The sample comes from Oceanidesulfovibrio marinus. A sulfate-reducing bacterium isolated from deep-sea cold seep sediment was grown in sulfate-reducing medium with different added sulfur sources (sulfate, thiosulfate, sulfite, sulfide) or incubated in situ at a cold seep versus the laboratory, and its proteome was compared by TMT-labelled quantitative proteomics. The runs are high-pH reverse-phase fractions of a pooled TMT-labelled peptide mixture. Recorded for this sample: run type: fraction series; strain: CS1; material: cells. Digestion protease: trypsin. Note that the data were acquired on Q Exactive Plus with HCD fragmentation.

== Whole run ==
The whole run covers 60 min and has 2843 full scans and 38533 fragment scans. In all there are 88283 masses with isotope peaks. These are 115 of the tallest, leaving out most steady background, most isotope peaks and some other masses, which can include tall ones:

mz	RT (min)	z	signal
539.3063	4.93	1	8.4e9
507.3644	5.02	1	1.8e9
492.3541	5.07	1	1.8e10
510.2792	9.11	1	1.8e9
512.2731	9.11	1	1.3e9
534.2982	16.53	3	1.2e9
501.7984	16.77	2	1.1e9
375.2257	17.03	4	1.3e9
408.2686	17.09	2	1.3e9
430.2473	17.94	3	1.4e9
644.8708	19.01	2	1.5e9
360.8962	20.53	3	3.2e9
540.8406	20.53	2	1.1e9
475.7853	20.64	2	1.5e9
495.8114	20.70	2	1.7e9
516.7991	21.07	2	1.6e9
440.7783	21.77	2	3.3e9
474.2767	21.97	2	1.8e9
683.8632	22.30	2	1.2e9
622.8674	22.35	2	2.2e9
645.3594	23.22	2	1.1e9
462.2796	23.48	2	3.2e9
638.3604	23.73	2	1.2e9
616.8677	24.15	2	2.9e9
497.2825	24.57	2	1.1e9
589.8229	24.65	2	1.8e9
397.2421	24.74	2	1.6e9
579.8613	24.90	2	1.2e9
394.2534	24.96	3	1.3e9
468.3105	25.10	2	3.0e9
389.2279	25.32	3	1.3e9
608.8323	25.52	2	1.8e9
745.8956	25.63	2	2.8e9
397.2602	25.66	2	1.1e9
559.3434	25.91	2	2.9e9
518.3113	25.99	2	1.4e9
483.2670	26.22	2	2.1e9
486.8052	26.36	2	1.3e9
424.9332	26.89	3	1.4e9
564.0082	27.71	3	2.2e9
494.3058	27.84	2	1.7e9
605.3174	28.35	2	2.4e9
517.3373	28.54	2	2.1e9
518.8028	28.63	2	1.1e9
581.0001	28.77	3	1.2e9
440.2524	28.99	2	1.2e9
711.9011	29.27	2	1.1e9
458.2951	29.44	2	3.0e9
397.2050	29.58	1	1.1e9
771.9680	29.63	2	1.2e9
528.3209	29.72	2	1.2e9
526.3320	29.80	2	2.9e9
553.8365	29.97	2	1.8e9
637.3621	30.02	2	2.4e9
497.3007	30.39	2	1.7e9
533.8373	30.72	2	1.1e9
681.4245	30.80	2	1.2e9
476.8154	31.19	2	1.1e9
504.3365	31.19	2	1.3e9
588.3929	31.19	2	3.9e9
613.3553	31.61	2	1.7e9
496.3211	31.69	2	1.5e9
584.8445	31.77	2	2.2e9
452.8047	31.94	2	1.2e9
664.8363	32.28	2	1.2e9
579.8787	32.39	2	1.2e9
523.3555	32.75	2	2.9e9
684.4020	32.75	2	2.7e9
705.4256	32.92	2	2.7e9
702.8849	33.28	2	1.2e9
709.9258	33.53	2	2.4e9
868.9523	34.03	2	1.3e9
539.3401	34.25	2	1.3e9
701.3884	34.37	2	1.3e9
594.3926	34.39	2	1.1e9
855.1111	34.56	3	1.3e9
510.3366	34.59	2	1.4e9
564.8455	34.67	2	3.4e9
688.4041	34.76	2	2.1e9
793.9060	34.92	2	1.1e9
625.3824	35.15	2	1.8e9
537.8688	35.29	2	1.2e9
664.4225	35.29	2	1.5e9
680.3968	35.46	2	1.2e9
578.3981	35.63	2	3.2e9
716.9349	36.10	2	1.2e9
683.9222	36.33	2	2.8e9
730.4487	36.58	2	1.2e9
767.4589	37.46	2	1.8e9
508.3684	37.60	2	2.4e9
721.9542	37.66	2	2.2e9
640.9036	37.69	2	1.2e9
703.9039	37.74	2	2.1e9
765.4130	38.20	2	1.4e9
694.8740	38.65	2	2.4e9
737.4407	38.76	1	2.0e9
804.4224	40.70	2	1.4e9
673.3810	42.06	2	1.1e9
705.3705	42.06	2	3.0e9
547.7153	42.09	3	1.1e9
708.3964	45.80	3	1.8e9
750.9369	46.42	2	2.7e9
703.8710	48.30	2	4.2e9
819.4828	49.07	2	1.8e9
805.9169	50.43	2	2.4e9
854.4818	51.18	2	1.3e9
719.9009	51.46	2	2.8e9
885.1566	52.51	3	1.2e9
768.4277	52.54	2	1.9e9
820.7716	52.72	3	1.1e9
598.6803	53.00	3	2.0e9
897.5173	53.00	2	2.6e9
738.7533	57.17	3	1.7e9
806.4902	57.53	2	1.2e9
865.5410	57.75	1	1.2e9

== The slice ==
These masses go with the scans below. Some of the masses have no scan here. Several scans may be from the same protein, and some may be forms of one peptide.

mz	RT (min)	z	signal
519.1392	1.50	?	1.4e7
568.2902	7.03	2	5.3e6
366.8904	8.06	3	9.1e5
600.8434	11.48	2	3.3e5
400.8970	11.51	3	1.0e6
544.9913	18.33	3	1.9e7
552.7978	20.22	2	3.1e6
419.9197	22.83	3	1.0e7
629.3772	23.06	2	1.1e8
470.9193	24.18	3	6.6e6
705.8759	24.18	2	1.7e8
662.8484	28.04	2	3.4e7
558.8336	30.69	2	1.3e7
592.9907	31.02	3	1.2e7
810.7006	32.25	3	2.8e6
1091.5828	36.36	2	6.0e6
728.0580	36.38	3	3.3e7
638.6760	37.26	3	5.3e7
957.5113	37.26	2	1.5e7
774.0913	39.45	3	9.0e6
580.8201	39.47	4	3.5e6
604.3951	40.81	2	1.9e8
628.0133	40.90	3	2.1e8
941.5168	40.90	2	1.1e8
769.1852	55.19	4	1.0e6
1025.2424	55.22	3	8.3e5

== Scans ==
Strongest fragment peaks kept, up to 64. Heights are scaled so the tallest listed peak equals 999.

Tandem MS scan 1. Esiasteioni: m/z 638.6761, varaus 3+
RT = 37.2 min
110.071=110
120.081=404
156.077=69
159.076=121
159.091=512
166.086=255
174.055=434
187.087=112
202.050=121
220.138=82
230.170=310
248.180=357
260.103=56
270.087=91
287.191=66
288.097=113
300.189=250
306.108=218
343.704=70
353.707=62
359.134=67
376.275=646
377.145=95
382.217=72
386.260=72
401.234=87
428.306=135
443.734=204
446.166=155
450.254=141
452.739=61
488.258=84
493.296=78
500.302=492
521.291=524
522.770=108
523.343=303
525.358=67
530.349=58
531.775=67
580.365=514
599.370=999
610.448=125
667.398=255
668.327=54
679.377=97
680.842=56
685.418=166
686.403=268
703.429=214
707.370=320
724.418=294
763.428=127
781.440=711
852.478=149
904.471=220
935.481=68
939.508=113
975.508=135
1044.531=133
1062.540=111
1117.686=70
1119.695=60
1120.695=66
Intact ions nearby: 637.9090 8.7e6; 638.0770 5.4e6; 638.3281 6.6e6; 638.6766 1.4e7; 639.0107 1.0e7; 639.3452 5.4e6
Match: (+229.16)-GNVVSW(+31.99)ASAGGSGFK(+229.16) 0.90
From: Small ribosomal subunit protein uS11 (rpsK, A0A6P1ZCP9)
Interpreted peaks:
120.081  immonium F
159.076  int. AS
159.091  immonium W
230.170  intact tag
287.191  b1+
288.097  int. SW(+31.99)-H2O
306.108  int. SW(+31.99)
353.707  y5-H2O++
359.134  int. SW(+31.99)A-H2O
376.275  y1+
377.145  int. SW(+31.99)A
382.217  y6-H2O++
401.234  b2+
500.302  b3+
523.343  y2+
580.365  y3+
599.370  b4+
667.398  y4+
686.403  b5+
724.418  y5+
763.428  y6-H2O+
781.440  y6+
852.478  y7+
904.471  b6+
939.508  y8+
975.508  b7+
1044.531  b8-H2O+
1062.540  b8+

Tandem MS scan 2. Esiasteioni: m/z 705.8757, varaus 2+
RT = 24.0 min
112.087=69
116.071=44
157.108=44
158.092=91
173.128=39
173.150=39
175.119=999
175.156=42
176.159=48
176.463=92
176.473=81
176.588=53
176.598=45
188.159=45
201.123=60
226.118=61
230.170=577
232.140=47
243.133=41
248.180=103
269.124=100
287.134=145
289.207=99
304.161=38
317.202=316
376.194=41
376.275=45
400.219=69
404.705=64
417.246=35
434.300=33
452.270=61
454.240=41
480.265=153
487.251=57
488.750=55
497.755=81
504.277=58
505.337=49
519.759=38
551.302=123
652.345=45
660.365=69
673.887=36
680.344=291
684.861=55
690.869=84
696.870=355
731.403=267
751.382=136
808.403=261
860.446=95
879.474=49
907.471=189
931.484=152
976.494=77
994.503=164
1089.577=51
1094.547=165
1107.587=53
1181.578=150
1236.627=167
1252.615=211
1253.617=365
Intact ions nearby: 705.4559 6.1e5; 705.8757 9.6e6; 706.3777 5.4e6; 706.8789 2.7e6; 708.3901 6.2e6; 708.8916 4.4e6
Match: (+229.16)-SYAEAGVSLER 0.99
From: Phosphoribosylformylglycinamidine cyclo-ligase (purM, A0A6P1ZDC3)
Interpreted peaks:
112.087  immonium R-NH3
157.108  y1-H2O+
158.092  y1-NH3+
173.128  int. SL-CO
175.119  y1+
201.123  int. SL
230.170  intact tag
243.133  int. LE
287.134  y2-NH3+
289.207  a1+
304.161  y2+
317.202  b1+
400.219  y3-NH3+
417.246  y3+
452.270  a2+
480.265  b2+
487.251  y4-NH3+
504.277  y4+
551.302  b3+
652.345  a4+
660.365  y6+
680.344  b4+
696.870  prec-H2O++
731.403  y7+
751.382  b5+
808.403  b6+
860.446  y8+
879.474  a7+
907.471  b7+
931.484  y9+
976.494  b8-H2O+
994.503  b8+
1089.577  b9-H2O+
1094.547  y10+
1107.587  b9+
1236.627  b10+

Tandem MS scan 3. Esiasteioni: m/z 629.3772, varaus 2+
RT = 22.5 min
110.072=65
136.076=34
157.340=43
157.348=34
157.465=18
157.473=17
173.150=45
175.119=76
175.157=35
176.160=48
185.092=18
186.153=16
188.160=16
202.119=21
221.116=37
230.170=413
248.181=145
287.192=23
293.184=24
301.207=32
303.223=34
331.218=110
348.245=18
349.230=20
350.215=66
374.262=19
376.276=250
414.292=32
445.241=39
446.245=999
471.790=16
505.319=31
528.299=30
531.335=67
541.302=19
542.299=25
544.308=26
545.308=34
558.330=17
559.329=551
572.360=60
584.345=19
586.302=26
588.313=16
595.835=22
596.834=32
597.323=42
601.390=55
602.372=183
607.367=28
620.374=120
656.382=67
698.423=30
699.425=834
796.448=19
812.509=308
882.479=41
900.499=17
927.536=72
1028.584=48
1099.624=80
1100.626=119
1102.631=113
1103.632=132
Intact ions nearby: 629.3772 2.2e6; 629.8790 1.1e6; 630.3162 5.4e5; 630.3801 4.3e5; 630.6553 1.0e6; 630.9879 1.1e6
Match: (+229.16)-TDLPPEK(+229.16) 0.99
From: Osmotically inducible protein OsmC (DQK91_04520, A0A6P1ZK12)
Interpreted peaks:
230.170  intact tag
303.223  a1+
331.218  b1+
350.215  y4++
376.276  y1+
446.245  b2+
505.319  y2+
531.335  a3+
559.329  b3+
602.372  y3+
620.374  prec-H2O++
656.382  b4+
699.425  y4+
812.509  y5+
882.479  b6+
927.536  y6+

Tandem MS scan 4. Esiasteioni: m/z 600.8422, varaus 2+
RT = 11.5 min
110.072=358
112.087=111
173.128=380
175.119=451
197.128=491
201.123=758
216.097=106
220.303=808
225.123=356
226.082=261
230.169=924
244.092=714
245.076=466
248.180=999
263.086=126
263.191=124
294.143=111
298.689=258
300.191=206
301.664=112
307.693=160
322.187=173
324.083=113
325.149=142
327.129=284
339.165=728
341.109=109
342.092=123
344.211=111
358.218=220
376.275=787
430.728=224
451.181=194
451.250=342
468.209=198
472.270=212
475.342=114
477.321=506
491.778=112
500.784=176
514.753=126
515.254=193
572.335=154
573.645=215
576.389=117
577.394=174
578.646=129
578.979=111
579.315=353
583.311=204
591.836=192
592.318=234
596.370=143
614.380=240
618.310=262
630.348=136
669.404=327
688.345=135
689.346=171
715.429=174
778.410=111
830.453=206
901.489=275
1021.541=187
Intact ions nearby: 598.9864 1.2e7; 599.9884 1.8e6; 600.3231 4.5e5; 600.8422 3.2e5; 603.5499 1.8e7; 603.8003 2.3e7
Match: SLVADTHTK(+229.16) 0.99
From: Phosphoribosylformylglycinamidine cyclo-ligase (purM, A0A6P1ZDC3)
Interpreted peaks:
110.072  immonium H
173.128  a2+
201.123  b2+
230.169  intact tag
300.191  b3+
358.218  y4++
376.275  y1+
451.250  y6++
477.321  y2+
491.778  y7-H2O++
500.784  y7++
591.836  prec-H2O++
596.370  y3-H2O+
614.380  y3+
715.429  y4+
830.453  y5+
901.489  y6+

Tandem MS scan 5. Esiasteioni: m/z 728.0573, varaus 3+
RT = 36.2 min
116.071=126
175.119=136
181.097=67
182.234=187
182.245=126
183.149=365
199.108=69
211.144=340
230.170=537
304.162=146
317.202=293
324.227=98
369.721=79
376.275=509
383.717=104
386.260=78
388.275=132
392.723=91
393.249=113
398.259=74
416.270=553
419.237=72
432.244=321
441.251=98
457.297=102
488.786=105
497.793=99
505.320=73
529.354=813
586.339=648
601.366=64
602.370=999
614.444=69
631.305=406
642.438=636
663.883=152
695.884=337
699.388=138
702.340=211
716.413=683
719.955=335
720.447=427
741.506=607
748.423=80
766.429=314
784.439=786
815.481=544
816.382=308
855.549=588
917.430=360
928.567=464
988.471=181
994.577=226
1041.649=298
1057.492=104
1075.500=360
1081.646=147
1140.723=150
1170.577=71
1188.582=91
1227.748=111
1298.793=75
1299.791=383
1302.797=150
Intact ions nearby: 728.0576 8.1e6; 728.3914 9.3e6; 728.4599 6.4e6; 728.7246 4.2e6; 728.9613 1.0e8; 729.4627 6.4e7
Match: (+229.16)-GVAEPTPLLSATNAPTEER 0.99
From: Putative heavy-metal chelation domain-containing protein (E8L03_06370, A0ABX6NE22)
Interpreted peaks:
175.119  y1+
230.170  intact tag
304.162  y2+
324.227  int. PLL
386.260  b2+
457.297  b3+
586.339  b4+
631.305  y5+
702.340  y6+
766.429  b6-H2O+
784.439  b6+
816.382  y7+
917.430  y8+
988.471  y9+
994.577  b8+
1057.492  y10-H2O+
1075.500  y10+
1170.577  y11-H2O+
1188.582  y11+

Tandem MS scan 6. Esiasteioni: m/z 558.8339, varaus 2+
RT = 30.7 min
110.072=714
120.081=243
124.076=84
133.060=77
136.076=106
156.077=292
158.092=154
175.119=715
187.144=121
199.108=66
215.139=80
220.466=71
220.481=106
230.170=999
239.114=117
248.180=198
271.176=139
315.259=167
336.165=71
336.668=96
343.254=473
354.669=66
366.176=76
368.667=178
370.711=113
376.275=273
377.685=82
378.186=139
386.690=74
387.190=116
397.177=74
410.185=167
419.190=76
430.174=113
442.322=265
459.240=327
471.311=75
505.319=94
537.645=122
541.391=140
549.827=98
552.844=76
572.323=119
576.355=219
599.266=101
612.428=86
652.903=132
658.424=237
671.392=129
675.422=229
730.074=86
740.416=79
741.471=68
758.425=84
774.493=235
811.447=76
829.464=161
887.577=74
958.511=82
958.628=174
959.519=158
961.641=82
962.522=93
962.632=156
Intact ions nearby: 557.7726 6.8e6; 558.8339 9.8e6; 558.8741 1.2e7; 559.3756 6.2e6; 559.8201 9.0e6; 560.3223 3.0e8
Match: (+229.16)-GGDLVSALR 0.99
From: Trypsin-like peptidase domain-containing protein (DQK91_21055, A0A6P1ZCA3)
Interpreted peaks:
158.092  y1-NH3+
175.119  y1+
230.170  intact tag
271.176  y2-NH3+
459.240  b3+
549.827  prec-H2O++
572.323  b4+
658.424  y6+
671.392  b5+
740.416  b6-H2O+
758.425  b6+
811.447  b7-H2O+
829.464  b7+

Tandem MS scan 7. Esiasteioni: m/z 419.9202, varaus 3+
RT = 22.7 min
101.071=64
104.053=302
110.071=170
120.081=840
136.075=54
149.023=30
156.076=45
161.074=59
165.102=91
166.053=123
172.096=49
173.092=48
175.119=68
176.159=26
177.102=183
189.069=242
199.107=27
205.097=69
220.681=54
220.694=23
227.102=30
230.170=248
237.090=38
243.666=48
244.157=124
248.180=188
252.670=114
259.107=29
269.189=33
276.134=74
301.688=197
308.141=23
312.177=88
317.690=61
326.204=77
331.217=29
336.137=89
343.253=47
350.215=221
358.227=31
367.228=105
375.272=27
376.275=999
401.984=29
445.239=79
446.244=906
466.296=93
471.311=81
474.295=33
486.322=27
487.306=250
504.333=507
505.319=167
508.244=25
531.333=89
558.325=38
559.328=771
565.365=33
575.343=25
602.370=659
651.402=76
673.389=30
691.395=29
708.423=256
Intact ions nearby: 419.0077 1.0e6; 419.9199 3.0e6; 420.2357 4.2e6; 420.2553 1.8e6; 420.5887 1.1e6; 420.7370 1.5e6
The same neutral mass as scan 3, at another charge and at about the same time. The peaks in common include that scan's b1+, b2+, b3+, y1+, y2+, y3+ and y4++.
Match: (+229.16)-TDLPPEK(+229.16) 0.99
From: Osmotically inducible protein OsmC (DQK91_04520, A0A6P1ZK12)
Interpreted peaks:
199.107  int. PE-CO
227.102  int. PE
230.170  intact tag
244.157  y2-H2O++
301.688  y3++
331.217  b1+
350.215  y4++
376.275  y1+
446.244  b2+
487.306  y2-H2O+
505.319  y2+
531.333  a3+
559.328  b3+
602.370  y3+

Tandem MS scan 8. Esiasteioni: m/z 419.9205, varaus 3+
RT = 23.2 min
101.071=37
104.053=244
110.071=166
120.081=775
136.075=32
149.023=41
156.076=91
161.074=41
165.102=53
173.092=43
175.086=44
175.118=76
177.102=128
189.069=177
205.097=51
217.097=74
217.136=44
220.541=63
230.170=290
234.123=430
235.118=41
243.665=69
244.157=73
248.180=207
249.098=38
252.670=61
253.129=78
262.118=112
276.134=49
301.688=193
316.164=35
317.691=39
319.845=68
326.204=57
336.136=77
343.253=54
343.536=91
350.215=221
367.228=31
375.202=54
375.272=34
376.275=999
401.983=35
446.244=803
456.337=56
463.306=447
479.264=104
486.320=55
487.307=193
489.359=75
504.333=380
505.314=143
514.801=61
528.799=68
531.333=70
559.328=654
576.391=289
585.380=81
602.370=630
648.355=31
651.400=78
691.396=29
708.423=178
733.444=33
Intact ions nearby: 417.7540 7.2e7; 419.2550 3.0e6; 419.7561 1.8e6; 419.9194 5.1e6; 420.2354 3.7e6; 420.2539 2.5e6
Same neutral mass as scan 3, at another charge. The peaks in common include that scan's b2+, b3+, y1+, y2+, y3+ and y4++.
Match: (+229.16)-TDLPPEK(+229.16) 0.95
From: Osmotically inducible protein OsmC (DQK91_04520, A0A6P1ZK12)
Interpreted peaks:
230.170  intact tag
244.157  y2-H2O++
301.688  y3++
350.215  y4++
376.275  y1+
446.244  b2+
487.307  y2-H2O+
505.314  y2+
531.333  a3+
559.328  b3+
602.370  y3+

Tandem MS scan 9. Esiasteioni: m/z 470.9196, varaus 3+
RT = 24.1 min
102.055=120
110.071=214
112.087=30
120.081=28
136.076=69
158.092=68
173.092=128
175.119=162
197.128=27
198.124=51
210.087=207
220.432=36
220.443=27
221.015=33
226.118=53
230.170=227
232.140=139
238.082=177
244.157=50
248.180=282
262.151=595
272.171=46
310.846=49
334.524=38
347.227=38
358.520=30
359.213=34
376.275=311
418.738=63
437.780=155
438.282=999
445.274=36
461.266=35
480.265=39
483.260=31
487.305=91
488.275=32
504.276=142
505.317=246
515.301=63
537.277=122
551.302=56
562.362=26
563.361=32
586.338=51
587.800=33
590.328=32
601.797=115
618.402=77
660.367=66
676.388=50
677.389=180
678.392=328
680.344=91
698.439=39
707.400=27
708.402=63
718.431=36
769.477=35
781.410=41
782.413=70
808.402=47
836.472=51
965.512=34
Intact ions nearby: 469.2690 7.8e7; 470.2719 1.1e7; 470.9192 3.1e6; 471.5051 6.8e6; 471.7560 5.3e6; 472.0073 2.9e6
The same neutral mass as scan 2, in a different charge state and at about the same time. Shared peaks include that scan's b2+, b3+, b4+, b6+, y1+, y4+ and y6+.
Match: (+229.16)-SYAEAGVSLER 0.90
From: Phosphoribosylformylglycinamidine cyclo-ligase (purM, A0A6P1ZDC3)
Interpreted peaks:
102.055  immonium E
112.087  immonium R-NH3
136.076  immonium Y
158.092  y1-NH3+
175.119  y1+
230.170  intact tag
480.265  b2+
504.276  y4+
551.302  b3+
660.367  y6+
680.344  b4+
808.402  b6+

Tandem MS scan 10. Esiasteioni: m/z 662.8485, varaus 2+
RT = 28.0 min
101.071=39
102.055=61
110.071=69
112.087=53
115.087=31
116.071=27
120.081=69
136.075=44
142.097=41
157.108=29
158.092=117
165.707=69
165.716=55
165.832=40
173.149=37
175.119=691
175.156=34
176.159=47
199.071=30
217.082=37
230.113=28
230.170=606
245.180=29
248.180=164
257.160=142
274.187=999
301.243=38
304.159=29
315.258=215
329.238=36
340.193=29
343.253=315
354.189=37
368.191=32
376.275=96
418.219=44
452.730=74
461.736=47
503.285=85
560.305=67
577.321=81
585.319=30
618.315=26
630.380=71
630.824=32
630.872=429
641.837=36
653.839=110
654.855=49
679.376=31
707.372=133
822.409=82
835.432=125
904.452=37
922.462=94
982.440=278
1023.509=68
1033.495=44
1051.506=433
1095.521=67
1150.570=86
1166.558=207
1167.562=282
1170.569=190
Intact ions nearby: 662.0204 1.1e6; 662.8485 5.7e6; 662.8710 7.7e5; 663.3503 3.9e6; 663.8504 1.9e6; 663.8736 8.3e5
Match: (+229.16)-IC(+57.02)GFQSEVR 0.99
From: Flagellar brake protein (E8L03_18990, A0ABX6NMG0)
Interpreted peaks:
101.071  immonium Q
102.055  immonium E
112.087  immonium R-NH3
120.081  immonium F
157.108  y1-H2O+
158.092  y1-NH3+
175.119  y1+
199.071  int. SE-H2O
217.082  int. SE
230.170  intact tag
257.160  y2-NH3+
274.187  y2+
315.258  a1+
343.253  b1+
503.285  b2+
560.305  b3+
618.315  y5+
653.839  prec-H2O++
679.376  a4+
707.372  b4+
822.409  y7+
835.432  b5+
904.452  b6-H2O+
922.462  b6+
982.440  y8+
1023.509  a7+
1033.495  b7-H2O+
1051.506  b7+
1150.570  b8+

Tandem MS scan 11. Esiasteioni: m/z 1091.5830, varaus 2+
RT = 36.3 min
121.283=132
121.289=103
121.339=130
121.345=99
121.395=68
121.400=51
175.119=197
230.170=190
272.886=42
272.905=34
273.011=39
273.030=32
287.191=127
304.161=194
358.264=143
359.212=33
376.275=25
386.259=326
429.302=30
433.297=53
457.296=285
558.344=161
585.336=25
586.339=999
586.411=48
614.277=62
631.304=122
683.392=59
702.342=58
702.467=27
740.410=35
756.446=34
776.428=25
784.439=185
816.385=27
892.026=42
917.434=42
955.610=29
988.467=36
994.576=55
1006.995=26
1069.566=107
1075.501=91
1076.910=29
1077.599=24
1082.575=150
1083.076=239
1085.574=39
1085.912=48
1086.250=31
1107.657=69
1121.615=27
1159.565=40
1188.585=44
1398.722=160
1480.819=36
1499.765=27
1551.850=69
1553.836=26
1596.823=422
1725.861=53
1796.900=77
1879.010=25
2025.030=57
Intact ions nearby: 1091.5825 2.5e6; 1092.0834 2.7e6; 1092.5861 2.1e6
Same neutral mass as scan 5, in a different charge state and at about the same time. Recurring here: scan 5's y2+, y5+, y6+, y7+, y8+, y9+, y10+ and y11+.
Match: (+229.16)-GVAEPTPLLSATNAPTEER 0.99
From: Putative heavy-metal chelation domain-containing protein (E8L03_06370, A0ABX6NE22)
Interpreted peaks:
175.119  y1+
230.170  intact tag
287.191  b1+
304.161  y2+
358.264  a2+
386.259  b2+
429.302  a3+
457.296  b3+
558.344  a4+
586.339  b4+
614.277  y5-NH3+
631.304  y5+
683.392  b5+
702.342  y6+
756.446  a6+
784.439  b6+
816.385  y7+
917.434  y8+
988.467  y9+
994.576  b8+
1075.501  y10+
1082.575  prec-H2O++
1083.076  prec-NH3++
1107.657  b9+
1188.585  y11+
1398.722  y13+
1480.819  b13+
1499.765  y14+
1551.850  b14+
1596.823  y15+
1725.861  y16+
1796.900  y17+
1879.010  b17+

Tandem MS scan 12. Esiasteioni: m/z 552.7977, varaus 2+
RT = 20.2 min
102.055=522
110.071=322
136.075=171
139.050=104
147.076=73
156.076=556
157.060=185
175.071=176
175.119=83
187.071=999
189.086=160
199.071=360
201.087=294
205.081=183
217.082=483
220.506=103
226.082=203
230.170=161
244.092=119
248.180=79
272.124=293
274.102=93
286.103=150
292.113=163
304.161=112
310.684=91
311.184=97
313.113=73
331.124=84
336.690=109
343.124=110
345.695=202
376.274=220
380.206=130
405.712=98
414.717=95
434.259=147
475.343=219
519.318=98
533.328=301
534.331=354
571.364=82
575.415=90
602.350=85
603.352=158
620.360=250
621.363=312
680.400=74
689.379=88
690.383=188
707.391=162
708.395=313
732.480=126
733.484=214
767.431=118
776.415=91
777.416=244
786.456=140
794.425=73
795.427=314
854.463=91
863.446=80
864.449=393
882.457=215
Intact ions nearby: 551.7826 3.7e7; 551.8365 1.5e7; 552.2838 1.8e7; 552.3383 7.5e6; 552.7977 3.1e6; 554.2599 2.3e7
Match: no confident match

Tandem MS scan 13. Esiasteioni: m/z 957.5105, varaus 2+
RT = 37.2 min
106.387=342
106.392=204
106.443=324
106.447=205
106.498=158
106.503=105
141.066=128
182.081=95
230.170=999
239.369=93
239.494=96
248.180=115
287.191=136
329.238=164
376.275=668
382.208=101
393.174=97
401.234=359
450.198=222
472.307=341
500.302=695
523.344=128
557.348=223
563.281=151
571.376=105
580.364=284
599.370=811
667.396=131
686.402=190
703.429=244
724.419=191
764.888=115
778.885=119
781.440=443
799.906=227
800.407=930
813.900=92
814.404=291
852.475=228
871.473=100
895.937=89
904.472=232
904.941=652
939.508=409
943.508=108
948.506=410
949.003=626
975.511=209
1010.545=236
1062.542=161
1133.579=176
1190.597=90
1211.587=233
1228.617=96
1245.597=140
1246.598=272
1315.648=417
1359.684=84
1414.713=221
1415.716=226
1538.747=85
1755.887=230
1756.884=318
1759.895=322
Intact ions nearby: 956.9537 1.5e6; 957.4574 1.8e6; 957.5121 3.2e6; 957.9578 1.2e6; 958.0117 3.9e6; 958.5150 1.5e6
The same neutral mass as scan 1, in a different charge state and at about the same time. Shared peaks include scan 1's y1+, y2+, y3+, y4+, y5+, y6+, y7+ and y8+.
Match: (+229.16)-GNVVSW(+31.99)ASAGGSGFK(+229.16) 0.90
From: Small ribosomal subunit protein uS11 (rpsK, A0A6P1ZCP9)
Interpreted peaks:
230.170  intact tag
287.191  b1+
376.275  y1+
401.234  b2+
472.307  a3+
500.302  b3+
523.344  y2+
571.376  a4+
580.364  y3+
599.370  b4+
667.396  y4+
686.402  b5+
724.419  y5+
781.440  y6+
852.475  y7+
904.472  b6+
939.508  y8+
948.506  prec-H2O++
949.003  prec-NH3++
975.511  b7+
1010.545  y9+
1062.542  b8+
1133.579  b9+
1190.597  b10+
1211.587  y10-NH3+
1228.617  y10+
1315.648  y11+
1414.713  y12+
1415.716  y12+ 13C
1538.747  b14+

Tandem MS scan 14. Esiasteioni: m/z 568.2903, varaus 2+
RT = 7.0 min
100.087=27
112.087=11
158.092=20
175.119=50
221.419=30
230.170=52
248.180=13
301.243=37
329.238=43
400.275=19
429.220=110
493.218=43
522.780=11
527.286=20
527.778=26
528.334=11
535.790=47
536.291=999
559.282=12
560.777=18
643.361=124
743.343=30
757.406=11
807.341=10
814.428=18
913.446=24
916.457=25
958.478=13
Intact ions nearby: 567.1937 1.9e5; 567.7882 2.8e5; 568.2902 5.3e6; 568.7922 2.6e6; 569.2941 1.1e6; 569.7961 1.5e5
Match: (+229.16)-VAQDNGM(+15.99)R 0.99
From: Small ribosomal subunit protein uS11 (rpsK, A0A6P1ZCP9)
Interpreted peaks:
112.087  immonium R-NH3
158.092  y1-NH3+
175.119  y1+
230.170  intact tag
301.243  a1+
329.238  b1+
400.275  b2+
429.220  y4-CH4SO+
493.218  y4+
528.334  b3+
536.291  prec-CH4SO++
559.282  prec-H2O++
643.361  b4+
743.343  y7-CH4SO+
757.406  b5+
807.341  y7+
814.428  b6+

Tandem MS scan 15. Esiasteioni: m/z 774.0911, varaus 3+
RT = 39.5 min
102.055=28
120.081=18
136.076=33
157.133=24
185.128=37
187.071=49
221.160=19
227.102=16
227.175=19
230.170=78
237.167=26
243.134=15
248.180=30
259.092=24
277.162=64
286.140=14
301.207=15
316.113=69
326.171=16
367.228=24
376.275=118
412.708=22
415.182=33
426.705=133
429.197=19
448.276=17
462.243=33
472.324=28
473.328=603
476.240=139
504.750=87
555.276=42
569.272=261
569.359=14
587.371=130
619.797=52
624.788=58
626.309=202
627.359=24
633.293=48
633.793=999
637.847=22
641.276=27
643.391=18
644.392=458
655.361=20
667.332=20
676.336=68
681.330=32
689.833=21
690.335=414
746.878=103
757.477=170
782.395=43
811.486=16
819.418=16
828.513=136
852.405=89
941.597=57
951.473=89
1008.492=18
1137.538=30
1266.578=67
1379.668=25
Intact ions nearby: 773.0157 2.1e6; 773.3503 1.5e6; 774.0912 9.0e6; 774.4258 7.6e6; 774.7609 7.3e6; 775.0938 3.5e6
Match: (+229.16)-HSGDPEVGEEILAIGNPK(+229.16) 0.99
From: Trypsin-like peptidase domain-containing protein (DQK91_21055, A0A6P1ZCA3)
Interpreted peaks:
102.055  immonium E
157.133  int. LA-CO
185.128  int. LA
187.071  int. GE
227.102  int. PE
227.175  int. IL
230.170  intact tag
237.167  y2++
243.134  int. EI
259.092  int. EE
286.140  int. EVG
316.113  int. GEE
326.171  int. PEV
367.228  b1+
376.275  y1+
415.182  int. EVGE
426.705  b6++
429.197  int. GEEI
473.328  y2+
476.240  b7++
504.750  b8++
569.272  b9++
569.359  y3-H2O+
587.371  y3+
624.788  b10-H2O++
626.309  b4+
633.793  b10++
641.276  int. PEVGEE
644.392  y4+
681.330  b11-H2O++
690.335  b11++
746.878  b12++
757.477  y5+
782.395  b13++
811.486  y6-NH3+
828.513  y6+
852.405  b6+
941.597  y7+
951.473  b7+
1008.492  b8+
1137.538  b9+
1266.578  b10+
1379.668  b11+

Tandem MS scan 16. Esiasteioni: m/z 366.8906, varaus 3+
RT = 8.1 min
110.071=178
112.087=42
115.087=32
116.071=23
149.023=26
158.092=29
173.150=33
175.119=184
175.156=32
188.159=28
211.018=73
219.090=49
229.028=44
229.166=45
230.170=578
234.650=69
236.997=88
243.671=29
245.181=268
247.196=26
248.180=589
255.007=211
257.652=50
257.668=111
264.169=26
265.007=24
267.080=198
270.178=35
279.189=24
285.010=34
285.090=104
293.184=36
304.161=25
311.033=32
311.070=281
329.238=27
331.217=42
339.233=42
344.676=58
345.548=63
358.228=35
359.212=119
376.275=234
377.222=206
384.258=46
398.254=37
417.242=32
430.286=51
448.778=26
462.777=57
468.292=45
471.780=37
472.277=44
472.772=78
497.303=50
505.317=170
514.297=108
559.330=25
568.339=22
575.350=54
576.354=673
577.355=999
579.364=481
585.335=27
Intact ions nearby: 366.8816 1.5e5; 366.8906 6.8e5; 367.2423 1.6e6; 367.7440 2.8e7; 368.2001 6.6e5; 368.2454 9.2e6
Match: (+229.16)-QRAPLER 0.90
From: Osmotically inducible protein OsmC (DQK91_04520, A0A6P1ZK12)
Interpreted peaks:
112.087  immonium R-NH3
158.092  y1-NH3+
175.119  y1+
230.170  intact tag
257.652  y4++
257.668  b2++
293.184  b3++
304.161  y2+
358.228  b1+
398.254  b5++
417.242  y3+
462.777  b6++
497.303  b2-NH3+
514.297  y4+
568.339  b3-NH3+
585.335  y5+

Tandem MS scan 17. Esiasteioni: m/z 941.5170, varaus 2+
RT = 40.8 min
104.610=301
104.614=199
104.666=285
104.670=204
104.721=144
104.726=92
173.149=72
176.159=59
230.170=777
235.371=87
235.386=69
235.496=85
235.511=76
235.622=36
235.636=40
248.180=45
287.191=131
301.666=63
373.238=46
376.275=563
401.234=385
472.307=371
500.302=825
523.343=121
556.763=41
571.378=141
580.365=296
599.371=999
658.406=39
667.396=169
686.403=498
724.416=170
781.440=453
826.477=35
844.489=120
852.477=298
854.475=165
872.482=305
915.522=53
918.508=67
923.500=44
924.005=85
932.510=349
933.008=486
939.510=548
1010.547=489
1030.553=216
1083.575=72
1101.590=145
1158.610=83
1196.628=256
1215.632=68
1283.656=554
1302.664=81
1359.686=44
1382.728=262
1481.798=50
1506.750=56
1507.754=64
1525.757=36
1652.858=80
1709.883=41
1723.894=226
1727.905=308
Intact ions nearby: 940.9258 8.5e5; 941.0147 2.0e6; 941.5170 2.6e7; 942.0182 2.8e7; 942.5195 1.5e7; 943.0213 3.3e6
Against scan 13, the neutral mass is about 31.99 Da lighter. Shared peaks include that scan's y2+, y3+, y4+, y5+, y6+, y7+, y8+ and y9+. Shifted by that mass: scan 13's b6+ to 872.482, b8+ to 1030.553, b9+ to 1101.590, b10+ to 1158.610, b14+ to 1506.750.
Match: (+229.16)-GNVVSWASAGGSGFK(+229.16) 0.99
From: Small ribosomal subunit protein uS11 (rpsK, A0A6P1ZCP9)
Interpreted peaks:
230.170  intact tag
287.191  b1+
373.238  a2+
376.275  y1+
401.234  b2+
472.307  a3+
500.302  b3+
523.343  y2+
571.378  a4+
580.365  y3+
599.371  b4+
658.406  a5+
667.396  y4+
686.403  b5+
724.416  y5+
781.440  y6+
844.489  a6+
852.477  y7+
854.475  b6-H2O+
872.482  b6+
932.510  prec-H2O++
933.008  prec-NH3++
939.510  y8+
1010.547  y9+
1030.553  b8+
1083.575  b9-H2O+
1101.590  b9+
1158.610  b10+
1196.628  y10+
1215.632  b11+
1283.656  y11+
1302.664  b12+
1359.686  b13+
1382.728  y12+
1481.798  y13+
1506.750  b14+
1507.754  b14+ 13C

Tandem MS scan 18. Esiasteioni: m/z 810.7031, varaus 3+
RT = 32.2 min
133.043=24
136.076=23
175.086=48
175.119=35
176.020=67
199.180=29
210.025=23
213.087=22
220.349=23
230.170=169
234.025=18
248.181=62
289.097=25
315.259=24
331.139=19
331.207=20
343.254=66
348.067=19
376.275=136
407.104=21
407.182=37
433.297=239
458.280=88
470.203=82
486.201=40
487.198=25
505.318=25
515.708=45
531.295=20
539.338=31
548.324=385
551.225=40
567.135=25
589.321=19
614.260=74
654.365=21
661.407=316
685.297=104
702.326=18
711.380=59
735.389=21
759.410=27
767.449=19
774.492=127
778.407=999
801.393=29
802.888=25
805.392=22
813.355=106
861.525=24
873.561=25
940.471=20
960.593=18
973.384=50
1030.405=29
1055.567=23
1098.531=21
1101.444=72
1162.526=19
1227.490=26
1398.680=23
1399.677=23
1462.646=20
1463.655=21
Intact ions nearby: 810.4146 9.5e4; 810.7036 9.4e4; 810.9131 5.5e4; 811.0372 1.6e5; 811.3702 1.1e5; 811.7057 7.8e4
Match: no reliable match

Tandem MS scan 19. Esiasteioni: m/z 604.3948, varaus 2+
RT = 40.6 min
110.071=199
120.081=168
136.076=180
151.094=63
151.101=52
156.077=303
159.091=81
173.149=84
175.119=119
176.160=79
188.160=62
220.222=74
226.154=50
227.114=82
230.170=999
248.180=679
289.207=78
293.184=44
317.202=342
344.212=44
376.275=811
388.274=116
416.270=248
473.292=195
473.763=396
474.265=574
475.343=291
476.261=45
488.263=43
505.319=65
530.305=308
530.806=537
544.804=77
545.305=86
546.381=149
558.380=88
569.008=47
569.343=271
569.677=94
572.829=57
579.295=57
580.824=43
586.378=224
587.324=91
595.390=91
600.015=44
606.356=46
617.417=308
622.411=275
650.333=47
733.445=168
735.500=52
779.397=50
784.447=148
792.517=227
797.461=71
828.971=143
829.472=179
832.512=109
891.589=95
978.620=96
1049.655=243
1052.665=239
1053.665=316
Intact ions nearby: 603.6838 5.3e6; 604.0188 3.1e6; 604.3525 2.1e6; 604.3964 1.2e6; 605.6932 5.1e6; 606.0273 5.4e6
Match: (+229.16)-SVGIFVK(+229.16) 0.99
From: Small ribosomal subunit protein uS11 (rpsK, A0A6P1ZCP9)
Interpreted peaks:
120.081  immonium F
230.170  intact tag
289.207  a1+
317.202  b1+
376.275  y1+
388.274  a2+
416.270  b2+
473.292  b3+
475.343  y2+
558.380  a4+
586.378  b4+
595.390  prec-H2O++
622.411  y3+
733.445  b5+
735.500  y4+
792.517  y5+
832.512  b6+
891.589  y6+

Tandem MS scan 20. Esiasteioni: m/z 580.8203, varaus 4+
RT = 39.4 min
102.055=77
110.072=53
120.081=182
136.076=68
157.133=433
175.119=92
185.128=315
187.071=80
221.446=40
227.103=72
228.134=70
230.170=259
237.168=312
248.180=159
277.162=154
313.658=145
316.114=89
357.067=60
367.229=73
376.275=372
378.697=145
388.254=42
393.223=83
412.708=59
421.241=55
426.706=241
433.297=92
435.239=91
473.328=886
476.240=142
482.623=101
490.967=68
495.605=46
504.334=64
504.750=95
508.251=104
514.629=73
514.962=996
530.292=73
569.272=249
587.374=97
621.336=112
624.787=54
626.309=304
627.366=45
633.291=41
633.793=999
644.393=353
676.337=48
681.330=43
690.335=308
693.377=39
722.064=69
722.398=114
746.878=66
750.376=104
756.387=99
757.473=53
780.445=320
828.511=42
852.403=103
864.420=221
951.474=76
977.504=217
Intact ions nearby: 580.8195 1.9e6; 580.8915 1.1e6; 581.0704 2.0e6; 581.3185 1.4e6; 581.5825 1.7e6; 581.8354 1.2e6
The same neutral mass as scan 15, at another charge and at about the same time. Recurring here: that scan's b12++, y1+, y2+, y2++, y3+, y4+, y5+ and y6+.
Match: (+229.16)-HSGDPEVGEEILAIGNPK(+229.16) 0.99
From: Trypsin-like peptidase domain-containing protein (DQK91_21055, A0A6P1ZCA3)
Interpreted peaks:
102.055  immonium E
110.072  immonium H
157.133  int. LA-CO
185.128  int. LA
187.071  int. GE
227.103  int. PE
230.170  intact tag
237.168  y2++
313.658  b4++
316.114  int. GEE
367.229  b1+
376.275  y1+
426.706  b6++
473.328  y2+
476.240  b7++
504.750  b8++
569.272  b9++
587.374  y3+
624.787  b10-H2O++
626.309  b4+
627.366  y4-NH3+
633.793  b10++
644.393  y4+
681.330  b11-H2O++
690.335  b11++
746.878  b12++
757.473  y5+
828.511  y6+
852.403  b6+
951.474  b7+

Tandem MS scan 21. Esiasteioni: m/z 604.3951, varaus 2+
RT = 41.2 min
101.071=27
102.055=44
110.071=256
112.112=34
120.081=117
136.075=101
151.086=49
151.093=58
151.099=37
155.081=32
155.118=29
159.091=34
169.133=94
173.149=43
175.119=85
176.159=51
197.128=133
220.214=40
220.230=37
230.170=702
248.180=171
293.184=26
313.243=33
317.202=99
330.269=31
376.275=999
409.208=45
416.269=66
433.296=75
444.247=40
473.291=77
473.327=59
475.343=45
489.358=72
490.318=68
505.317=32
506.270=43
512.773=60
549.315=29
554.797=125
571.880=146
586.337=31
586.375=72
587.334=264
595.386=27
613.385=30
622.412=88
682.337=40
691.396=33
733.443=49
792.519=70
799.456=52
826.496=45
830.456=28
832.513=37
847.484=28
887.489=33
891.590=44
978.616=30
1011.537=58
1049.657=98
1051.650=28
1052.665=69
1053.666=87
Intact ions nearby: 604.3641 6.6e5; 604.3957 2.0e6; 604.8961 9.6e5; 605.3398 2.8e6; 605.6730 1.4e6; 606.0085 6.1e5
Same precursor as scan 19. Shared peaks include scan 19's b4+, b5+, b6+, y1+, y2+, y3+, y5+ and y6+.
Match: (+229.16)-SVGIFVK(+229.16) 0.99
From: Small ribosomal subunit protein uS11 (rpsK, A0A6P1ZCP9)
Interpreted peaks:
120.081  immonium F
230.170  intact tag
317.202  b1+
376.275  y1+
416.269  b2+
473.291  b3+
475.343  y2+
586.375  b4+
595.386  prec-H2O++
622.412  y3+
733.443  b5+
792.519  y5+
832.513  b6+
891.590  y6+

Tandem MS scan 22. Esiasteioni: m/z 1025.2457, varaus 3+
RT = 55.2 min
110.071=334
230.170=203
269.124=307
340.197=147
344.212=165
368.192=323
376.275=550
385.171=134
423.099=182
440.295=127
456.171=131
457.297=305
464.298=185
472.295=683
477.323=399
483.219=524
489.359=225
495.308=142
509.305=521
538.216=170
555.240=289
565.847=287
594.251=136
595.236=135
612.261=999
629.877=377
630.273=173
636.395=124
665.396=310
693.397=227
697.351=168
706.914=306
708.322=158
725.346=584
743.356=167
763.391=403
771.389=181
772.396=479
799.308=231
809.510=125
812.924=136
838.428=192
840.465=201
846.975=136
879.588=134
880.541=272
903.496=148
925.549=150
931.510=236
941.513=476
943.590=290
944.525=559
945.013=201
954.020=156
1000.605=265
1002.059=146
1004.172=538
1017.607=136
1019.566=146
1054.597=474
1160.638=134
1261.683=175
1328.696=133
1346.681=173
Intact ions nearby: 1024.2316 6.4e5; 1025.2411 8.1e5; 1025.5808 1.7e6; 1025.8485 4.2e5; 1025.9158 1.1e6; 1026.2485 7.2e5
Match: (+229.16)-NIPVGVAHIQATFNNTIITFTDTK(+229.16) 0.99
From: Small ribosomal subunit protein uS11 (rpsK, A0A6P1ZCP9)
Interpreted peaks:
110.071  immonium H
230.170  intact tag
344.212  b1+
376.275  y1+
457.297  b2+
477.323  y2+
509.305  b8++
565.847  b9++
629.877  b10++
636.395  b4-NH3+
665.396  b11++
693.397  y4+
706.914  b12-H2O++
809.510  b6+
840.465  y5+
880.541  b7+
903.496  b15++
941.513  y6+
945.013  b16-H2O++
954.020  b16++
1017.607  b8+
1019.566  prec-NH3+++
1054.597  y7+

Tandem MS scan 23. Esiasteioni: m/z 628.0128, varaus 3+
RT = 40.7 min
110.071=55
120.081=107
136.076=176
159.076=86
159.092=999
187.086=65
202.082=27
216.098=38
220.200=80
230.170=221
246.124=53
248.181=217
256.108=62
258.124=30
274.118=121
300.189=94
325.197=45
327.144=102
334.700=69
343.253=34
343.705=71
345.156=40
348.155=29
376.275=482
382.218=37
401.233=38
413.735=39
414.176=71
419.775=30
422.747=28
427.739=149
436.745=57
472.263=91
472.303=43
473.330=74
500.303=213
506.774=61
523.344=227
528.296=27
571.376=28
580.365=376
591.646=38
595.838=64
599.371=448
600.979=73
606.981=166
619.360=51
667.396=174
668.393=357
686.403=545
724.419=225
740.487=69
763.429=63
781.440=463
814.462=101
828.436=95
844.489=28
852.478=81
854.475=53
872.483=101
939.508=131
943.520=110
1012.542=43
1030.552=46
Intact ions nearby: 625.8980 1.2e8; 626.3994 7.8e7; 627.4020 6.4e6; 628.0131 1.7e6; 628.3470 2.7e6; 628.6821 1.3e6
Same neutral mass as scan 17, at another charge and at about the same time. Recurring here: that scan's y1+, y2+, y3+, y4+, y5+, y6+, y7+ and y8+.
Match: (+229.16)-GNVVSWASAGGSGFK(+229.16) 0.99
From: Small ribosomal subunit protein uS11 (rpsK, A0A6P1ZCP9)
Interpreted peaks:
120.081  immonium F
159.076  int. AS
159.092  immonium W
202.082  int. GGS
216.098  int. SAG
230.170  intact tag
246.124  int. SW-CO
256.108  int. SW-H2O
258.124  int. WA
274.118  int. SW
325.197  y4-H2O++
327.144  int. SWA-H2O
345.156  int. SWA
376.275  y1+
382.218  y6-H2O++
401.233  b2+
472.303  a3+
500.303  b3+
523.344  y2+
571.376  a4+
580.365  y3+
599.371  b4+
667.396  y4+
668.393  b5-H2O+
686.403  b5+
724.419  y5+
763.429  y6-H2O+
781.440  y6+
844.489  a6+
852.478  y7+
854.475  b6-H2O+
872.483  b6+
939.508  y8+
943.520  b7+
1012.542  b8-H2O+
1030.552  b8+

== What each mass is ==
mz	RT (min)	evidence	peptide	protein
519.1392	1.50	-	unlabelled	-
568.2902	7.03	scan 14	(+229.16)-VAQDNGM(+15.99)R	rpsK
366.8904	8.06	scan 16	(+229.16)-QRAPLER	Osmotically inducible protein OsmC (A0A6P1ZK12)
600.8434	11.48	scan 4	SLVADTHTK(+229.16)	purM
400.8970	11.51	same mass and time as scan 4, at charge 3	SLVADTHTK(+229.16)	purM
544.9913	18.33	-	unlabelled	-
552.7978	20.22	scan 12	unlabelled	-
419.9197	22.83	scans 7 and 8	(+229.16)-TDLPPEK(+229.16)	Osmotically inducible protein OsmC (A0A6P1ZK12)
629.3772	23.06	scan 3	(+229.16)-TDLPPEK(+229.16)	Osmotically inducible protein OsmC (A0A6P1ZK12)
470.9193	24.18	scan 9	(+229.16)-SYAEAGVSLER	purM
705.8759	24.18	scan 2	(+229.16)-SYAEAGVSLER	purM
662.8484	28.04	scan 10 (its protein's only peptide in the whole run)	(+229.16)-IC(+57.02)GFQSEVR	Flagellar brake protein (A0ABX6NMG0) (rests on one peptide)
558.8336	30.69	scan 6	(+229.16)-GGDLVSALR	Trypsin-like peptidase domain-containing protein (A0A6P1ZCA3)
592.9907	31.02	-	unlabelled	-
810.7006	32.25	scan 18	unlabelled	-
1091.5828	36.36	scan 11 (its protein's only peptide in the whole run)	(+229.16)-GVAEPTPLLSATNAPTEER	Putative heavy-metal chelation domain-containing protein (A0ABX6NE22) (rests on one peptide)
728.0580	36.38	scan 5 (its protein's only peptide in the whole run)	(+229.16)-GVAEPTPLLSATNAPTEER	Putative heavy-metal chelation domain-containing protein (A0ABX6NE22) (rests on one peptide)
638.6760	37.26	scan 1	(+229.16)-GNVVSW(+31.99)ASAGGSGFK(+229.16)	rpsK
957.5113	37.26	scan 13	(+229.16)-GNVVSW(+31.99)ASAGGSGFK(+229.16)	rpsK
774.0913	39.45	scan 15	(+229.16)-HSGDPEVGEEILAIGNPK(+229.16)	Trypsin-like peptidase domain-containing protein (A0A6P1ZCA3)
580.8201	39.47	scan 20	(+229.16)-HSGDPEVGEEILAIGNPK(+229.16)	Trypsin-like peptidase domain-containing protein (A0A6P1ZCA3)
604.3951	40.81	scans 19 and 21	(+229.16)-SVGIFVK(+229.16)	rpsK
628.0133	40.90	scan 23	(+229.16)-GNVVSWASAGGSGFK(+229.16)	rpsK
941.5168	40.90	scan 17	(+229.16)-GNVVSWASAGGSGFK(+229.16)	rpsK
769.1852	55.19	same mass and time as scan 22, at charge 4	(+229.16)-NIPVGVAHIQATFNNTIITFTDTK(+229.16)	rpsK
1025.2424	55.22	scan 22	(+229.16)-NIPVGVAHIQATFNNTIITFTDTK(+229.16)	rpsK

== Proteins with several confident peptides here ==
- Scans 1, 13, 14, 17, 19, 21, 22 and 23: 4 peptides of Small ribosomal subunit protein uS11 (rpsK, A0A6P1ZCP9). These scans cover residues 15-53 and 73-87 of its 129 residues.
- Scans 2, 4 and 9: 2 peptides of Phosphoribosylformylglycinamidine cyclo-ligase (purM, A0A6P1ZDC3). These scans cover residues 7-17 and 27-35 of its 352 residues.
- Scans 3, 7, 8 and 16: 2 peptides of Osmotically inducible protein OsmC (DQK91_04520, A0A6P1ZK12). These scans cover residues 25-31 and 102-108 of its 131 residues.
- Scans 6, 15 and 20: 2 peptides of Trypsin-like peptidase domain-containing protein (DQK91_21055, A0A6P1ZCA3). These scans cover residues 89-97 and 124-141 of its 246 residues.